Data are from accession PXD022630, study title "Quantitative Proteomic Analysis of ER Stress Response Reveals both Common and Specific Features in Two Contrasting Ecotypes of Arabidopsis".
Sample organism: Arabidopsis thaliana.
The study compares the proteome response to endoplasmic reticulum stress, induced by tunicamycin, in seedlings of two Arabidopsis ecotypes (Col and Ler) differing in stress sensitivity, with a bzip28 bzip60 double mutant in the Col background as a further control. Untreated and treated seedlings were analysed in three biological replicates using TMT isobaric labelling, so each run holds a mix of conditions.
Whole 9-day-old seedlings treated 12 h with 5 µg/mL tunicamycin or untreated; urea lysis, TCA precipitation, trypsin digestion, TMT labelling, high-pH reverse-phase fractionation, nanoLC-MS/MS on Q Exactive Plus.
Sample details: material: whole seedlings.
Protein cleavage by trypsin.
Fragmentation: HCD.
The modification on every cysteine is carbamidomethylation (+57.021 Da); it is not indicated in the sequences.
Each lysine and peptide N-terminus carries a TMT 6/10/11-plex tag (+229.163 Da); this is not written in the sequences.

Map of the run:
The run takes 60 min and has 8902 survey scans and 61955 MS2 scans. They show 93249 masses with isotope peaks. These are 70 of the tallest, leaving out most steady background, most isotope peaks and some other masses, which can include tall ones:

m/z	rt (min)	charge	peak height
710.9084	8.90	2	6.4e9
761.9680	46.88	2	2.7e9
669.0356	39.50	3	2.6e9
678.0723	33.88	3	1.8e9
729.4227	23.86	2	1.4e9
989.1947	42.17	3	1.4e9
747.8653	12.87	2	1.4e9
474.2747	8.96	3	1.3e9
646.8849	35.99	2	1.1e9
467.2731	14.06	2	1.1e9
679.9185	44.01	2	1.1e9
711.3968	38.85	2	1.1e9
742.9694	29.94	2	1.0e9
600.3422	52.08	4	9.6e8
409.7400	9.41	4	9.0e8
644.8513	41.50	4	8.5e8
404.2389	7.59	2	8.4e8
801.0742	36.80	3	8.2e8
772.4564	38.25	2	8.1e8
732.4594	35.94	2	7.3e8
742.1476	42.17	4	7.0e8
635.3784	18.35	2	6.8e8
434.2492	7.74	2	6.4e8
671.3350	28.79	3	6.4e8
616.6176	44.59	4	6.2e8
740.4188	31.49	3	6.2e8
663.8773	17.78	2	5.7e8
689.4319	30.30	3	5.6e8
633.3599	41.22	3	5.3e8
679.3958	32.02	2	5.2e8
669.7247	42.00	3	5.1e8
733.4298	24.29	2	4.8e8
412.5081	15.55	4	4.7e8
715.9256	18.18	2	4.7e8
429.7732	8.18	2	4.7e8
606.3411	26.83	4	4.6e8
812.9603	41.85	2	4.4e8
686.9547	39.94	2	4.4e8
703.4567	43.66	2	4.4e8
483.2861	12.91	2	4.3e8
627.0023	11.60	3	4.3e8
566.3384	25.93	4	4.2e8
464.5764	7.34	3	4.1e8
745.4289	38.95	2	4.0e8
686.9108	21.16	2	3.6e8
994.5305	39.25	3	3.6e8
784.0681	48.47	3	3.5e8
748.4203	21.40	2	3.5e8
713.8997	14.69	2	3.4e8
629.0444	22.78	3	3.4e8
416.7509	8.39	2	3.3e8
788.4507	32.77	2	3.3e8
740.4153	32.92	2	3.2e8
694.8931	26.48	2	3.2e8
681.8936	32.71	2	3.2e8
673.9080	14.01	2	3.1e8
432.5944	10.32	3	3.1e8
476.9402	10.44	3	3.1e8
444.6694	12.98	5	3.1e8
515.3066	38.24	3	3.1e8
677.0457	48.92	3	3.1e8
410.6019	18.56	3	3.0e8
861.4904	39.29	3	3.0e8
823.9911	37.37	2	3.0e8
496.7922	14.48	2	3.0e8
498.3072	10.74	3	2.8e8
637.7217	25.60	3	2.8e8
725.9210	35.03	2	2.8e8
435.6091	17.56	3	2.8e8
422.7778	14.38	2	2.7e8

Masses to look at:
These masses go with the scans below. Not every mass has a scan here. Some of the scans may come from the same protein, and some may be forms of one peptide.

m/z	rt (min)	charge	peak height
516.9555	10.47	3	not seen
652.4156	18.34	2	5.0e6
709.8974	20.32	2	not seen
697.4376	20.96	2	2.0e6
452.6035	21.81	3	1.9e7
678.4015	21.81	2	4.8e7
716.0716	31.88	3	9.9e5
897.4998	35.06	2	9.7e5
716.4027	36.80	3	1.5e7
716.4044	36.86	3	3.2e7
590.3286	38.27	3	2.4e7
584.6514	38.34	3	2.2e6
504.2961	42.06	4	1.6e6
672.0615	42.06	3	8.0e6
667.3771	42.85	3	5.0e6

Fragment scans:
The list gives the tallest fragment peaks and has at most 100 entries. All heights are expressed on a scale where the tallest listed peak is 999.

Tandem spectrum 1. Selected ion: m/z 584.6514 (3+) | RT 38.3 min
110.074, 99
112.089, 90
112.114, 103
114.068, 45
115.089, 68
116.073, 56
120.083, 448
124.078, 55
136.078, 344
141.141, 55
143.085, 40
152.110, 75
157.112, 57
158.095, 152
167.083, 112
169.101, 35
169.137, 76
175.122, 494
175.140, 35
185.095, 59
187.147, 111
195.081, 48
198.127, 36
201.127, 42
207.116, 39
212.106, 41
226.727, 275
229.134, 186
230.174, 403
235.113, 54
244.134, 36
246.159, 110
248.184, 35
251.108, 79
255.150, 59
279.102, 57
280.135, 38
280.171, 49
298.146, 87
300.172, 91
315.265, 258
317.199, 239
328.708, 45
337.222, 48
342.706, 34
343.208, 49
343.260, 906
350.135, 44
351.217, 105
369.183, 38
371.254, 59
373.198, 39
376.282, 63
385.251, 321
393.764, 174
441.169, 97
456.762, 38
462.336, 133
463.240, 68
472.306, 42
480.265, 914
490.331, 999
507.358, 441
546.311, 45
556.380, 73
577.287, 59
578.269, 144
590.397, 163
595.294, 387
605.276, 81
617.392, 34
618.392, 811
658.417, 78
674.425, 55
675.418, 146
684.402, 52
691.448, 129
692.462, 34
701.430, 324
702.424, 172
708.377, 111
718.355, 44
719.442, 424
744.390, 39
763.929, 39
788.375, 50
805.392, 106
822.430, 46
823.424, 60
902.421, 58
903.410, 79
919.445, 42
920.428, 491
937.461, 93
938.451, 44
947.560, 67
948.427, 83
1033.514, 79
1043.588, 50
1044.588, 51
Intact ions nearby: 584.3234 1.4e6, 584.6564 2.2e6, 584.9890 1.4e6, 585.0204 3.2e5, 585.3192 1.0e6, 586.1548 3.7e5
Identified fragments:
y1	175.122
y2	246.159
y3	317.199
y4	480.265
y5	595.294
y6	708.377
y7	805.392
y8	920.428
y9	1033.514
b1	343.260
b2	490.331
b3	618.392
b4	719.442
b6	947.560
y1-18	157.112
y1-17	158.095
y2-17	229.134
y3-17	300.172
y4-17	463.240
y5-18	577.287
y5-17	578.269
y7-17	788.375
y8-18	902.421
b4-18	701.430
a1	315.265
a2	462.336
a3	590.397
a4	691.448
internal AA-28	115.089
internal AA	143.085
internal YA-28	207.116
internal YA	235.113
internal DY-28	251.108
internal DY	279.102
internal QTI	343.208
internal DYA	350.135
internal DN[Ammonia-loss]LD	441.169
imm R-17	112.089
imm F	120.083
imm Y	136.078
intact tag	230.174
a4 13C	692.462
b4-18 13C	702.424
Ranked matches:
  LFQTIDN[Ammonia-loss]LDYAAR, 0.75
  other, 0.25
From: Oxygen-evolving enhancer protein 3-2, chloroplastic (PSBQ2, Q41932), if the peptide is right

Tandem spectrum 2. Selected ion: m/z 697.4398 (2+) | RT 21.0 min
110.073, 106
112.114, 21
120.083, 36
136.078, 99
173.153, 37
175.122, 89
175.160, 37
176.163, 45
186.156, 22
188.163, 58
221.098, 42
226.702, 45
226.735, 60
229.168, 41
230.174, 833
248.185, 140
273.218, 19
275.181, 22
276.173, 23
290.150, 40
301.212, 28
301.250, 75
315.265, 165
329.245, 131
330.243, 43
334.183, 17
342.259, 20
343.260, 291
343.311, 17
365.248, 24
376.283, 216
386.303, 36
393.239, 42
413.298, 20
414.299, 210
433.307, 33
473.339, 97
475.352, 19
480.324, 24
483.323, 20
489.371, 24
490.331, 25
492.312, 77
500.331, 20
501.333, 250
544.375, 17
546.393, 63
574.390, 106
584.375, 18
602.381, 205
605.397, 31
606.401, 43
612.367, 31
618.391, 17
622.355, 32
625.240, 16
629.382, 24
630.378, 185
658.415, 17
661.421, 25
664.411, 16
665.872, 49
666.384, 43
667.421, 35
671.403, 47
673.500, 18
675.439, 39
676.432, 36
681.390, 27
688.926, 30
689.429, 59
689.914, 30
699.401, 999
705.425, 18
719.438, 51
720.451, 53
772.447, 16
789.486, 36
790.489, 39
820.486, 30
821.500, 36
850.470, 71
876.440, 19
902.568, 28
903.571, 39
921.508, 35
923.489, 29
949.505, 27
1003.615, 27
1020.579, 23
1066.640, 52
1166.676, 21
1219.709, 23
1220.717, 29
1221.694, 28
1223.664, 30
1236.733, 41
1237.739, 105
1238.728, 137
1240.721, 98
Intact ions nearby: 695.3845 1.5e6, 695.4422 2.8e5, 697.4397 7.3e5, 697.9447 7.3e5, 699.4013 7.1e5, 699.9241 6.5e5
Identified fragments:
y1	376.283
y3	574.390
y4	675.439
y5	789.486
y6	902.568
b1	329.245
b2	492.312
b3	605.397
b4	719.438
b5	820.486
y4-17	658.415
y5-17	772.447
a1	301.250
prec-17^2+	688.926
imm Y	136.078
intact tag	230.174
b1 13C	330.243
Ranked matches:
  VYLNTPTK, 0.90
From: Pescadillo homolog (AT9943_LOCUS19133, A0A7G2F7M4)
Likely co-fragmented peptide: YTGAIDAVK, 2+, precursor 698.43. Ions: y2 475.352, y3 546.393, b4 622.355, y4 661.421, b6 850.470, b7 921.508, y8 1003.615, b8 1020.579

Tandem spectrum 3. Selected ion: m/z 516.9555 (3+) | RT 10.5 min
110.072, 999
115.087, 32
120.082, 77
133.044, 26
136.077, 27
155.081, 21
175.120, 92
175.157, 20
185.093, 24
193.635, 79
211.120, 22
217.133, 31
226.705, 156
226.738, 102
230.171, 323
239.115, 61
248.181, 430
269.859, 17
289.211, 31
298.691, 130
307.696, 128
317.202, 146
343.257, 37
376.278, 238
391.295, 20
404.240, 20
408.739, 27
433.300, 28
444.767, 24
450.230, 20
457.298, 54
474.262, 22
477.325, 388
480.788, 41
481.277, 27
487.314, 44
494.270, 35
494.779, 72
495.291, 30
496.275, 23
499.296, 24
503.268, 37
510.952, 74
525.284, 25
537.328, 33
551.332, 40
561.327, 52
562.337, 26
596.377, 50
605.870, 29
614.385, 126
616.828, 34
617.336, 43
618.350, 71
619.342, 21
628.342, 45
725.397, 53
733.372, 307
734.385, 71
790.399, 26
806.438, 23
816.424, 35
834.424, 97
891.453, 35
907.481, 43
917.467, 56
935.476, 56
Identified fragments:
y1	376.278
y2	477.325
y3	614.385
y3^2+	307.696
y5^2+	408.739
y9^2+	616.828
b1	317.202
b3	561.327
b4	618.350
b5	733.372
b6	834.424
b7	935.476
y3-18	596.377
y3-18^2+	298.691
b6-18	816.424
b7-18	917.467
a1	289.211
a6	806.438
a7	907.481
prec-18^3+	510.952
internal TH-28	211.120
internal TH	239.115
imm H	110.072
imm F	120.082
intact tag	230.171
b3 13C	562.337
y9^2+ 13C	617.336
b5 13C	734.385
Ranked matches:
  SPFGDTTHTK, 0.99
From: RRM domain-containing protein (At1g22330, A0A654EC01)

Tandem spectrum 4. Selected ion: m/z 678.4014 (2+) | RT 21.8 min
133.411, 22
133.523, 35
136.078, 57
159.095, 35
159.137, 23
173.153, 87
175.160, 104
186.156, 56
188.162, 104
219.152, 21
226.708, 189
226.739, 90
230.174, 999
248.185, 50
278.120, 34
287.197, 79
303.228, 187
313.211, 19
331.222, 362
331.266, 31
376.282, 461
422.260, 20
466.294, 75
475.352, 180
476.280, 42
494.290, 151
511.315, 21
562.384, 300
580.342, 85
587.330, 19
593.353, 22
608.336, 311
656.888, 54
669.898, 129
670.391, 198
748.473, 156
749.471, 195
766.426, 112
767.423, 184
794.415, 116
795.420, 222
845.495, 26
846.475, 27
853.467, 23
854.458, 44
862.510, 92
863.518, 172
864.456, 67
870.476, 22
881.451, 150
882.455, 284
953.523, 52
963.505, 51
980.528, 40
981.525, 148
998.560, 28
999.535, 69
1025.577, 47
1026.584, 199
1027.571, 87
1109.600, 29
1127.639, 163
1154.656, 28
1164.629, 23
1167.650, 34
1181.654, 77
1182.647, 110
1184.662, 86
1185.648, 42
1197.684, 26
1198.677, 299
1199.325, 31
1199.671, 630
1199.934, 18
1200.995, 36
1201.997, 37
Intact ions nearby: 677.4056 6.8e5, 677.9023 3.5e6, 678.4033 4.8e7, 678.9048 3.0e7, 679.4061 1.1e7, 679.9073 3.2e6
Identified fragments:
y1	376.282
y2	475.352
y3	562.384
y4	748.473
y5	862.510
y6	1025.577
b1	331.222
b2	494.290
b3	608.336
b4	794.415
b5	881.451
b6	980.528
y5-17	845.495
b2-18	476.280
a1	303.228
a2	466.294
a3	580.342
a4	766.426
imm Y	136.078
imm W	159.095
intact tag	230.174
Ranked matches:
  TYNWSVK, 0.99
From: Large ribosomal subunit protein eL37z (RPL37A, Q8LFH7) (or a close relative)

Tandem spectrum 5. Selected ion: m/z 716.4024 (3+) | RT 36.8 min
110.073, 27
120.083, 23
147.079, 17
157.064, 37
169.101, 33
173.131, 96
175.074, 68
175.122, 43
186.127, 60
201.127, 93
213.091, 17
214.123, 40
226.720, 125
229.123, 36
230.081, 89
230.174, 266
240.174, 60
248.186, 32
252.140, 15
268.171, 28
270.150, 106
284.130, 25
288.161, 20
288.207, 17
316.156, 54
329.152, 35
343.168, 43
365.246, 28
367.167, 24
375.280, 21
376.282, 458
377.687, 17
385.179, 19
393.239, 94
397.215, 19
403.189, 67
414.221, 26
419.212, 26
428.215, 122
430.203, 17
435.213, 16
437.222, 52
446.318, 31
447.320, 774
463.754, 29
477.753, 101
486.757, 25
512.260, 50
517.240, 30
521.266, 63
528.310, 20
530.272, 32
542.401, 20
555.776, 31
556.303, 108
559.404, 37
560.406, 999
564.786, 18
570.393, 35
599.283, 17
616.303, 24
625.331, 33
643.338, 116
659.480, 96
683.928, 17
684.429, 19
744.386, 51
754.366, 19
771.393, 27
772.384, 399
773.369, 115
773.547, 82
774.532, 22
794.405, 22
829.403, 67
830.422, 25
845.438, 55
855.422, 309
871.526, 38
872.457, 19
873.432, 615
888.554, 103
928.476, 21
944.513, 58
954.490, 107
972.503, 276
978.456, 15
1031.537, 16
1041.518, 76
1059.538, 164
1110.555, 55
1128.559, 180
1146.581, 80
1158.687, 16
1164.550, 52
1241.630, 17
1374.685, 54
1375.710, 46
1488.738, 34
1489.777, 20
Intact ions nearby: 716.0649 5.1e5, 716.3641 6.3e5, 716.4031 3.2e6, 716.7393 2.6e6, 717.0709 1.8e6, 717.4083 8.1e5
Identified fragments:
y1	376.282
y2	447.320
y3	560.406
y4	659.480
y6	888.554
b1	393.239
b2	556.303
b3	643.338
b4	772.384
b5	873.432
b6	972.503
b7	1059.538
b10	1374.685
b11	1488.738
y3-18	542.401
y6-17	871.526
y9-17	1158.687
b3-18	625.331
b4-18	754.366
b5-18	855.422
b6-18	954.490
b7-18	1041.518
b8-18	1128.559
a1	365.246
a2	528.310
a4	744.386
a5	845.438
a6	944.513
a7	1031.537
internal SS-28	147.079
internal SS-18	157.064
internal TV-28	173.131
internal SS	175.074
internal NV-28	186.127
internal TV	201.127
internal NV	214.123
internal LN[Deamidated]	229.123
internal N[Deamidated]N	230.081
internal TVS-18	270.150
internal TVS	288.161
internal SLN[Deamidated]	316.156
internal N[Deamidated]NV	329.152
internal LN[Deamidated]N	343.168
internal SSLN[Deamidated]	403.189
internal SLN[Deamidated]N	430.203
intact tag	230.174
b10 13C	1375.710
Ranked matches:
  YYSETVSSLN[Deamidated]NVLAK, 0.90
  YYSETVSSLNN[Deamidated]VLAK, 0.10
Positional isomers that this scan does not fully resolve.
From: Oxygen-evolving enhancer protein 3-2, chloroplastic (PSBQ2, Q41932)

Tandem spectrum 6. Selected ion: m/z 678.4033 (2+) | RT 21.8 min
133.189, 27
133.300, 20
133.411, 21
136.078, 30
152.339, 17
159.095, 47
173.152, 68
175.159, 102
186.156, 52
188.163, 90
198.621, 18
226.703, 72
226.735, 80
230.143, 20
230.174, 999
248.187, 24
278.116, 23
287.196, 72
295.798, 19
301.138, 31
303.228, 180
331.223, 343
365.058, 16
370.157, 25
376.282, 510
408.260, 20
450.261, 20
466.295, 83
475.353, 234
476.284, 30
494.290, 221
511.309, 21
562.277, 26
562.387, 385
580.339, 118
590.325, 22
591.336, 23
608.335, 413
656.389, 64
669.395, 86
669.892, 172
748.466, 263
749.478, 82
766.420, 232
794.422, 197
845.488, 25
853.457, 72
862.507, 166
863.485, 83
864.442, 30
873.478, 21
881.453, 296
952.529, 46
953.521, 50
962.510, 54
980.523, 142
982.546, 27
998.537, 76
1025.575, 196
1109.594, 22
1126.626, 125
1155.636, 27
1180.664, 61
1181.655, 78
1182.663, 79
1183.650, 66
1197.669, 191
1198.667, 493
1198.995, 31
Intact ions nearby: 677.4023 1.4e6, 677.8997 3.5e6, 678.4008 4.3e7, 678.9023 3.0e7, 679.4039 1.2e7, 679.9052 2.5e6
The same precursor as scan 4 and at about the same time. Recurring here: that scan's b5, b6, y1, y2, y3, y4, y5 and y6.
Identified fragments:
y1	376.282
y2	475.353
y3	562.387
y4	748.466
y5	862.507
y6	1025.575
b1	331.223
b2	494.290
b3	608.335
b4	794.422
b5	881.453
b6	980.523
y5-17	845.488
b2-18	476.284
b3-18	590.325
b6-18	962.510
a1	303.228
a2	466.295
a3	580.339
a4	766.420
a5	853.457
a6	952.529
prec-18^2+	669.395
prec-17^2+	669.892
internal YN	278.116
internal NW	301.138
imm Y	136.078
imm W	159.095
intact tag	230.174
y4 13C	749.478
a6 13C	953.521
Ranked matches:
  TYNWSVK, 0.99
From: Large ribosomal subunit protein eL37z (RPL37A, Q8LFH7) (or a close relative)

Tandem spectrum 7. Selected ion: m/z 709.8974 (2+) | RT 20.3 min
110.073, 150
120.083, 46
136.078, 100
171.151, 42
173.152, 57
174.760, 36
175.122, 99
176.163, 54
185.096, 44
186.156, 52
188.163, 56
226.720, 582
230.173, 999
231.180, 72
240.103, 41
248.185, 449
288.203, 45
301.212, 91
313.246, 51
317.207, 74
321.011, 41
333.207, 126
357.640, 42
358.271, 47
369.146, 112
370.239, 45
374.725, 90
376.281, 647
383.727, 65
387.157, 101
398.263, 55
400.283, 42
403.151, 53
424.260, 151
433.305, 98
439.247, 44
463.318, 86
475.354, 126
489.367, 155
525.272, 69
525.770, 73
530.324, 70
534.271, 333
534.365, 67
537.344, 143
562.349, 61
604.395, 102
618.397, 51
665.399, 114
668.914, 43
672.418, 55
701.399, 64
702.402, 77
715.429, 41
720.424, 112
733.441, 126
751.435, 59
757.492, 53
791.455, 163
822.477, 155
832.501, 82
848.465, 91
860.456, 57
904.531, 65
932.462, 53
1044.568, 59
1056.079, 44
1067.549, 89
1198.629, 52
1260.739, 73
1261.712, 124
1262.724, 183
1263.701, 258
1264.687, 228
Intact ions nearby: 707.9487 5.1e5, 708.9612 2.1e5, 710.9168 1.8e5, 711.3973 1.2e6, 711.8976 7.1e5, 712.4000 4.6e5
Identified fragments: no assignments
Ranked matches: no peptide assigned

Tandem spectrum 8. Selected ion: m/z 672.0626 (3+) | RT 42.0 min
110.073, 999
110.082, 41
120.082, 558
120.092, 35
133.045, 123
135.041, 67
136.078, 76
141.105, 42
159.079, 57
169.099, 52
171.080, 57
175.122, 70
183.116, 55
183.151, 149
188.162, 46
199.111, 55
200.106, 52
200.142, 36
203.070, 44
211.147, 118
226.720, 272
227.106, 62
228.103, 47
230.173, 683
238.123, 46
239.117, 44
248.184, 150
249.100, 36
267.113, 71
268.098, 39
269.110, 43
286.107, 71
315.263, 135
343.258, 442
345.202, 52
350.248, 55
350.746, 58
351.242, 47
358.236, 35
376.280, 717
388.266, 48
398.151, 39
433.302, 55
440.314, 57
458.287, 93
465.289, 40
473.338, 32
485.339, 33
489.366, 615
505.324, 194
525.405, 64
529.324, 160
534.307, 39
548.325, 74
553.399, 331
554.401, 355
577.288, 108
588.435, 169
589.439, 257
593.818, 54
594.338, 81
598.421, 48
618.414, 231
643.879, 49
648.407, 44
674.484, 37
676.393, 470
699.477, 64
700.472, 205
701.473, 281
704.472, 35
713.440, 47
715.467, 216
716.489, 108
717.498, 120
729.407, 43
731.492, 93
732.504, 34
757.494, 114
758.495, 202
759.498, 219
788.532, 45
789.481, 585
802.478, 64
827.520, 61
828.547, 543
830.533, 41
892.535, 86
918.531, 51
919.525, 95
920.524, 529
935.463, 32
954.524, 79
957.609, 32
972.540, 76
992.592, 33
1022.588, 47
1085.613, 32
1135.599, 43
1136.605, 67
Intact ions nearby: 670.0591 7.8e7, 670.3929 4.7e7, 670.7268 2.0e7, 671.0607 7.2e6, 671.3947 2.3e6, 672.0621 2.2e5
Identified fragments:
y1	376.280
y2	505.324
y3	618.414
y4	731.492
y5	828.547
b1	345.202
b2	458.287
b3	529.324
b4	676.393
b5	789.481
b6	920.524
b8^2+	593.818
a4	648.407
a6	892.535
internal MHE	398.151
imm H	110.073
imm F	120.082
intact tag	230.173
y4 13C	732.504
Ranked matches:
  DIAFLMHEPLLEK, 0.99
From: Pescadillo homolog (AT9943_LOCUS19133, A0A7G2F7M4)

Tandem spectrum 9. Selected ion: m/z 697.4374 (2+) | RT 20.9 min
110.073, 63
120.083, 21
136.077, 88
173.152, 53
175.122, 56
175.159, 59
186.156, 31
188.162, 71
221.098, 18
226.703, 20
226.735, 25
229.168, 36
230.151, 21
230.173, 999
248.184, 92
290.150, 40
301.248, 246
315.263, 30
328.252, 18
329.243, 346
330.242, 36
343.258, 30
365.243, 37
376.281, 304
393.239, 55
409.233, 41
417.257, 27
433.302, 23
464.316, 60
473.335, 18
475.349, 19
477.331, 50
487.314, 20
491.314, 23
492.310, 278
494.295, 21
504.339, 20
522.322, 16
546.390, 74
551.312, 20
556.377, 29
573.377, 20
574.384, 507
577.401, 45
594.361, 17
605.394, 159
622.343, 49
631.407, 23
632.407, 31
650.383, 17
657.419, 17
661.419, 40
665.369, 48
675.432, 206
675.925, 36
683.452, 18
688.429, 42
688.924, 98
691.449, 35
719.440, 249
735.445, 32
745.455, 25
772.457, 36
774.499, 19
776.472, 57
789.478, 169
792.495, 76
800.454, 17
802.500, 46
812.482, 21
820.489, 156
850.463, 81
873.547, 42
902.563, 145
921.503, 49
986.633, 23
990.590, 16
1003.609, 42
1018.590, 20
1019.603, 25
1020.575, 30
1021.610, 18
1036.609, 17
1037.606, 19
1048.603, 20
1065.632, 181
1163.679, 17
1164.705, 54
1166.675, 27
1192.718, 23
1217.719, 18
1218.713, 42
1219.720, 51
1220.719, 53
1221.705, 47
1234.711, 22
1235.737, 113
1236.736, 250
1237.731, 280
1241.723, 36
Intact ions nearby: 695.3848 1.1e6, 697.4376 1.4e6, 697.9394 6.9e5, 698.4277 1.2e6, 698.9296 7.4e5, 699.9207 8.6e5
Same precursor as scan 2 and at about the same time. Recurring here: that scan's b3, b4, b5, y1, y3, y4, y5 and y6.
Identified fragments:
y1	376.281
y2	477.331
y3	574.384
y4	675.432
y5	789.478
y6	902.563
y7	1065.632
b1	329.243
b2	492.310
b3	605.394
b4	719.440
b5	820.489
b7	1018.590
y3-18	556.377
y4-18	657.419
y5-17	772.457
y7-17	1048.603
a1	301.248
a2	464.316
a3	577.401
a4	691.449
a5	792.495
a7	990.590
prec-18^2+	688.429
prec-17^2+	688.924
imm Y	136.077
intact tag	230.173
b1 13C	330.242
b7 13C	1019.603
Ranked matches:
  VYLNTPTK, 0.99
From: Pescadillo homolog (AT9943_LOCUS19133, A0A7G2F7M4)
Likely co-fragmented peptide: YTGAIDAVK, 2+, precursor 698.43. Ions: y2 475.349, b2 494.295, y3 546.390, b3 551.312, b4 622.343, y4 661.419, y5 774.499, b6 850.463, b7 921.503, y8 1003.609, b8 1020.575

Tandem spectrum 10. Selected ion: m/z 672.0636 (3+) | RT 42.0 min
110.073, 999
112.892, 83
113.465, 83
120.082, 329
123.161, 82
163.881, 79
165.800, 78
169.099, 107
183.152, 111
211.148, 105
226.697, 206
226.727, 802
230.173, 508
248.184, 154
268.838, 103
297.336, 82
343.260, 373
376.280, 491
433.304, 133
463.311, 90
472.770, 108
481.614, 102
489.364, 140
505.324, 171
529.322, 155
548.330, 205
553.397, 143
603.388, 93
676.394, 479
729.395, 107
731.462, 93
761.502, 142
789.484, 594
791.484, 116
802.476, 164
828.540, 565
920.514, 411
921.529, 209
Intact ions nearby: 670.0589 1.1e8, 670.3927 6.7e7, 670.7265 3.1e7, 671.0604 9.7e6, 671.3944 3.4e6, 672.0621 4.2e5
Same precursor as scan 8 and at about the same time. Shared peaks include that scan's b3, b4, b5, b6, y1, y2 and y5.
Identified fragments:
y1	376.280
y2	505.324
y5	828.540
b3	529.322
b4	676.394
b5	789.484
b6	920.514
internal PL-28	183.152
internal PL	211.148
imm H	110.073
imm F	120.082
intact tag	230.173
b6 13C	921.529
Ranked matches:
  DIAFLMHEPLLEK, 0.99
From: Pescadillo homolog (AT9943_LOCUS19133, A0A7G2F7M4)

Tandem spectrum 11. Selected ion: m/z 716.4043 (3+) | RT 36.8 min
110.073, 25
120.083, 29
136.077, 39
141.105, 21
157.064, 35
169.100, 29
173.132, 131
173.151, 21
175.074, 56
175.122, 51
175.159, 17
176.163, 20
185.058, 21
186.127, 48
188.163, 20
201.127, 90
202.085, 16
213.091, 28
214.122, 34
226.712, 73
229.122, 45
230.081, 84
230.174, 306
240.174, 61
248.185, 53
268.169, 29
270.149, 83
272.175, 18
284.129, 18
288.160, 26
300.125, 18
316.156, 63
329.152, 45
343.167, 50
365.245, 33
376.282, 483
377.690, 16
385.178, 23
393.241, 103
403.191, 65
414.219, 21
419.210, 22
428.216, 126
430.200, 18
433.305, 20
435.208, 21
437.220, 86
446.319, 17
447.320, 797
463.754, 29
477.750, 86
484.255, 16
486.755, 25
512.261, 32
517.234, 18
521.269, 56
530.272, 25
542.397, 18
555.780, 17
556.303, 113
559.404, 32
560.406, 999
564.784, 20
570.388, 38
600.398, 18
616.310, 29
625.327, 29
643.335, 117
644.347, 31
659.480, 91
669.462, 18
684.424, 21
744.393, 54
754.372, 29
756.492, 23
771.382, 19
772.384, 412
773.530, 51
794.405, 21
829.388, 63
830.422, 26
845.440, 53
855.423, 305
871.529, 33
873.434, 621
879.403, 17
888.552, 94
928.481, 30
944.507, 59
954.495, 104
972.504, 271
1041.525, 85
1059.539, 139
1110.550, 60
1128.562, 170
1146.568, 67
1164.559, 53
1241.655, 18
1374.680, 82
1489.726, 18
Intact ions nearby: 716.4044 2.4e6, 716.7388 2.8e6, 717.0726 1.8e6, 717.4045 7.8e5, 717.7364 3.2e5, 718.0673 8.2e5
The same precursor as scan 5 and at about the same time. Recurring here: that scan's b6, b7, b10, y1, y2, y3, y4 and y6.
Identified fragments:
y1	376.282
y2	447.320
y3	560.406
y4	659.480
y6	888.552
b1	393.241
b2	556.303
b3	643.335
b4	772.384
b5	873.434
b6	972.504
b7	1059.539
b8	1146.568
b10	1374.680
y3-18	542.397
y5-17	756.492
y6-17	871.529
b3-18	625.327
b4-18	754.372
b5-18	855.423
b6-18	954.495
b7-18	1041.525
b8-18	1128.562
b9-18	1241.655
a1	365.245
a4	744.393
a5	845.440
a6	944.507
internal SS-18	157.064
internal TV-28	173.132
internal SS	175.074
internal NV-28	186.127
internal TV	201.127
internal N[Deamidated]N-28	202.085
internal NV	214.122
internal LN[Deamidated]	229.122
internal N[Deamidated]N	230.081
internal TVS-18	270.149
internal TVS	288.160
internal SLN[Deamidated]	316.156
internal N[Deamidated]NV	329.152
internal LN[Deamidated]N	343.167
internal SSLN[Deamidated]	403.191
internal SLN[Deamidated]N	430.200
imm Y	136.077
intact tag	230.174
b3 13C	644.347
Ranked matches:
  YYSETVSSLN[Deamidated]NVLAK, 0.98
From: Oxygen-evolving enhancer protein 3-2, chloroplastic (PSBQ2, Q41932)

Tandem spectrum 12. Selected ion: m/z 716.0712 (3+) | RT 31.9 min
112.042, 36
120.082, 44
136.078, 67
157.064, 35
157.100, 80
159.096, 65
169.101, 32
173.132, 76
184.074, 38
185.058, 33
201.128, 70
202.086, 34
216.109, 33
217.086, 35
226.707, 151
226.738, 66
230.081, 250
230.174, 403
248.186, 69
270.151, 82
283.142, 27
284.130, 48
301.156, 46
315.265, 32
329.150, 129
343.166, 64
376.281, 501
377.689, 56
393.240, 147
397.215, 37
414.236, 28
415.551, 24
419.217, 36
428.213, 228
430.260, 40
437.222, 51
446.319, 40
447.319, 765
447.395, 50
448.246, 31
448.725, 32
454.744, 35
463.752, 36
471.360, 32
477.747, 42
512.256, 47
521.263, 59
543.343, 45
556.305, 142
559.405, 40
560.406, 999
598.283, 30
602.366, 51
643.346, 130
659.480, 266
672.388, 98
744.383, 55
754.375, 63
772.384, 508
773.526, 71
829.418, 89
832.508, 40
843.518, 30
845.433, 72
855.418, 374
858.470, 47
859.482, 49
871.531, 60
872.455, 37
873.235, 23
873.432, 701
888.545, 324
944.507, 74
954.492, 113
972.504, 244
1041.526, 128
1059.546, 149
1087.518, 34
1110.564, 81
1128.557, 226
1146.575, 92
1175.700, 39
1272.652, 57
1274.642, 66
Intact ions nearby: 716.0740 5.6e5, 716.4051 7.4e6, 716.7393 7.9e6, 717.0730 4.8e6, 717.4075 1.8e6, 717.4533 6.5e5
Relative to scan 5, this peptide measures about 0.99 Da lighter. Recurring here: scan 5's b4, b5, b6, b7, y1, y2, y3 and y4.
Identified fragments:
y1	376.281
y2	447.319
y3	560.406
y4	659.480
y5	773.526
b1	393.240
b2	556.305
b3	643.346
b4	772.384
b5	873.432
b6	972.504
b7	1059.546
b8	1146.575
b4-18	754.375
b5-18	855.418
b6-18	954.492
b7-18	1041.526
b8-18	1128.557
a4	744.383
a5	845.433
a6	944.507
internal TV-28	173.132
internal TV	201.128
internal SE	217.086
imm Y	136.078
intact tag	230.174
Ranked matches:
  YYSETVSSLNNVLAK, 0.99
From: Oxygen-evolving enhancer protein 3-2, chloroplastic (PSBQ2, Q41932)

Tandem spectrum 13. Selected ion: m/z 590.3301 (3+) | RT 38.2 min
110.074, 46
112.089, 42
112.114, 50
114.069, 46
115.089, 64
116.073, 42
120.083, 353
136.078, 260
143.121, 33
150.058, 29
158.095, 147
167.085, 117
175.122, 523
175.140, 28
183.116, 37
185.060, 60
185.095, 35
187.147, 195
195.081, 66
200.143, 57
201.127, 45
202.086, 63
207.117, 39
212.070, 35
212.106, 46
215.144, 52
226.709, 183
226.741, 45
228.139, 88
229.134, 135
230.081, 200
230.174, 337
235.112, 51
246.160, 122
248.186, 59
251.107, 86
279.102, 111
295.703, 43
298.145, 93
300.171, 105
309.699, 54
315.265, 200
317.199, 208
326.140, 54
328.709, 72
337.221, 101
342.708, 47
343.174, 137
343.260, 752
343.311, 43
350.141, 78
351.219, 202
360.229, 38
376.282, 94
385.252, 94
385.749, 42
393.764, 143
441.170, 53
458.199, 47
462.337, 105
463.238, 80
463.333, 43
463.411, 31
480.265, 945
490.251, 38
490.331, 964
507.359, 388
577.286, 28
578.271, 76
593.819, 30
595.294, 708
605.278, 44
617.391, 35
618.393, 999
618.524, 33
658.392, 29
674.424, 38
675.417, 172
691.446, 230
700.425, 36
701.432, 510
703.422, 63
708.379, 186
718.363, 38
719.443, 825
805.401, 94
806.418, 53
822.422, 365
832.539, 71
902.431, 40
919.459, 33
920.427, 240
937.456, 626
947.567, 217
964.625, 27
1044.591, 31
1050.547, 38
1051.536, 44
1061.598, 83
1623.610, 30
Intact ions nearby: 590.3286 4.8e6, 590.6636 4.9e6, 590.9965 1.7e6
Identified fragments:
y1	175.122
y2	246.160
y3	317.199
y4	480.265
y5	595.294
y6	708.379
y7	822.422
y8	937.456
y9	1050.547
b1	343.260
b2	490.331
b3	618.393
b4	719.443
b7	1061.598
y1-17	158.095
y2-17	229.134
y3-17	300.171
y4-17	463.238
y5-18	577.286
y5-17	578.271
y7-17	805.401
y8-17	920.427
b4-18	701.432
a1	315.265
a2	462.337
a4	691.446
internal TI-28	187.147
internal NL-28	200.143
internal DN-28	202.086
internal YA-28	207.117
internal TI	215.144
internal NL	228.139
internal DN	230.081
internal YA	235.112
internal DY-28	251.107
internal DY	279.102
internal DYA	350.141
internal DNLD	458.199
imm R-17	112.089
imm F	120.083
imm Y	136.078
intact tag	230.174
a2 13C	463.333
y7-17 13C	806.418
y9 13C	1051.536
Ranked matches:
  LFQTIDNLDYAAR, 0.99
From: Oxygen-evolving enhancer protein 3-2, chloroplastic (PSBQ2, Q41932)

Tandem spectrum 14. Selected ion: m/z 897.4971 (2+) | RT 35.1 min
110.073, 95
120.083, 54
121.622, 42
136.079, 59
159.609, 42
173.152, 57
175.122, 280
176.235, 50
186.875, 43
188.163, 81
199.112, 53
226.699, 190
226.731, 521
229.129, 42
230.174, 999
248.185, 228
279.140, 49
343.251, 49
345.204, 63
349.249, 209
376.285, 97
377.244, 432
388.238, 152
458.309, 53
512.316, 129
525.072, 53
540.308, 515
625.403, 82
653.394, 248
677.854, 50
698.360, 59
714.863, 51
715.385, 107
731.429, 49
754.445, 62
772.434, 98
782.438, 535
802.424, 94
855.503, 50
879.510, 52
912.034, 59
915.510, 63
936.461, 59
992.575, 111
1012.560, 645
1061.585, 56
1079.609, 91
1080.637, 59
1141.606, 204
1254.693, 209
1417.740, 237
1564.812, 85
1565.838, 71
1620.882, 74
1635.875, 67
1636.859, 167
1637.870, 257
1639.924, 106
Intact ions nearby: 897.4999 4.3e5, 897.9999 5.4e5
Identified fragments:
y1	175.122
y4	388.238
y7	715.385
y8	802.424
y9	915.510
y10	1012.560
y11	1141.606
y12	1254.693
y13	1417.740
b1	377.244
b2	540.308
b3	653.394
b4	782.438
b5	879.510
b6	992.575
b7	1079.609
y2-17	229.129
y7-17	698.360
b7-18	1061.585
a1	349.249
a2	512.316
a3	625.403
a4	754.445
internal PT	199.112
imm F	120.083
imm Y	136.079
intact tag	230.174
Ranked matches:
  FYIQ[Deamidated]PLSPTEAAAR, 0.99
From: Oxygen-evolving enhancer protein 3-2, chloroplastic (PSBQ2, Q41932)

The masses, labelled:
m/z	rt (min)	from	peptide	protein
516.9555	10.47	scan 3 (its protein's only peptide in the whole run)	SPFGDTTHTK	RRM domain-containing protein (A0A654EC01) (rests on one peptide)
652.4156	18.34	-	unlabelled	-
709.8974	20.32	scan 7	unlabelled	-
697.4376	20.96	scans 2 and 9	VYLNTPTK	Pescadillo homolog (A0A7G2F7M4)
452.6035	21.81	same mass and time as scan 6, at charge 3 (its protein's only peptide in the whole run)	TYNWSVK	RPL37A (or a close relative) (rests on one peptide)
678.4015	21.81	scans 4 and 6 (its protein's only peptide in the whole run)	TYNWSVK	RPL37A (or a close relative) (rests on one peptide)
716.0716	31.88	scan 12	YYSETVSSLNNVLAK	PSBQ2
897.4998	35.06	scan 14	FYIQ[Deamidated]PLSPTEAAAR	PSBQ2
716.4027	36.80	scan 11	YYSETVSSLN[Deamidated]NVLAK	PSBQ2
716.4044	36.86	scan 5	YYSETVSSLN[Deamidated]NVLAK (site uncertain)	PSBQ2
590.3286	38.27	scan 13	LFQTIDNLDYAAR	PSBQ2
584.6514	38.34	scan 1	LFQTIDN[Ammonia-loss]LDYAAR (uncertain)	PSBQ2, if the peptide is right
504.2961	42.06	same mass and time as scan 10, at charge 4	DIAFLMHEPLLEK	Pescadillo homolog (A0A7G2F7M4)
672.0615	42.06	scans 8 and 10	DIAFLMHEPLLEK	Pescadillo homolog (A0A7G2F7M4)
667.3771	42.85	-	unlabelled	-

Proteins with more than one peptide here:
- Scans 2, 8, 9 and 10: 2 peptides of Pescadillo homolog (AT9943_LOCUS19133, A0A7G2F7M4). These scans cover residues 66-78 and 1141-1148 of its 1242 residues.
- Scans 5, 11, 12, 13 and 14: 3 peptides of Oxygen-evolving enhancer protein 3-2, chloroplastic (PSBQ2, Q41932). These scans cover residues 119-132, 192-204 and 214-228 of its 230 residues. Scan 1 may belong here too.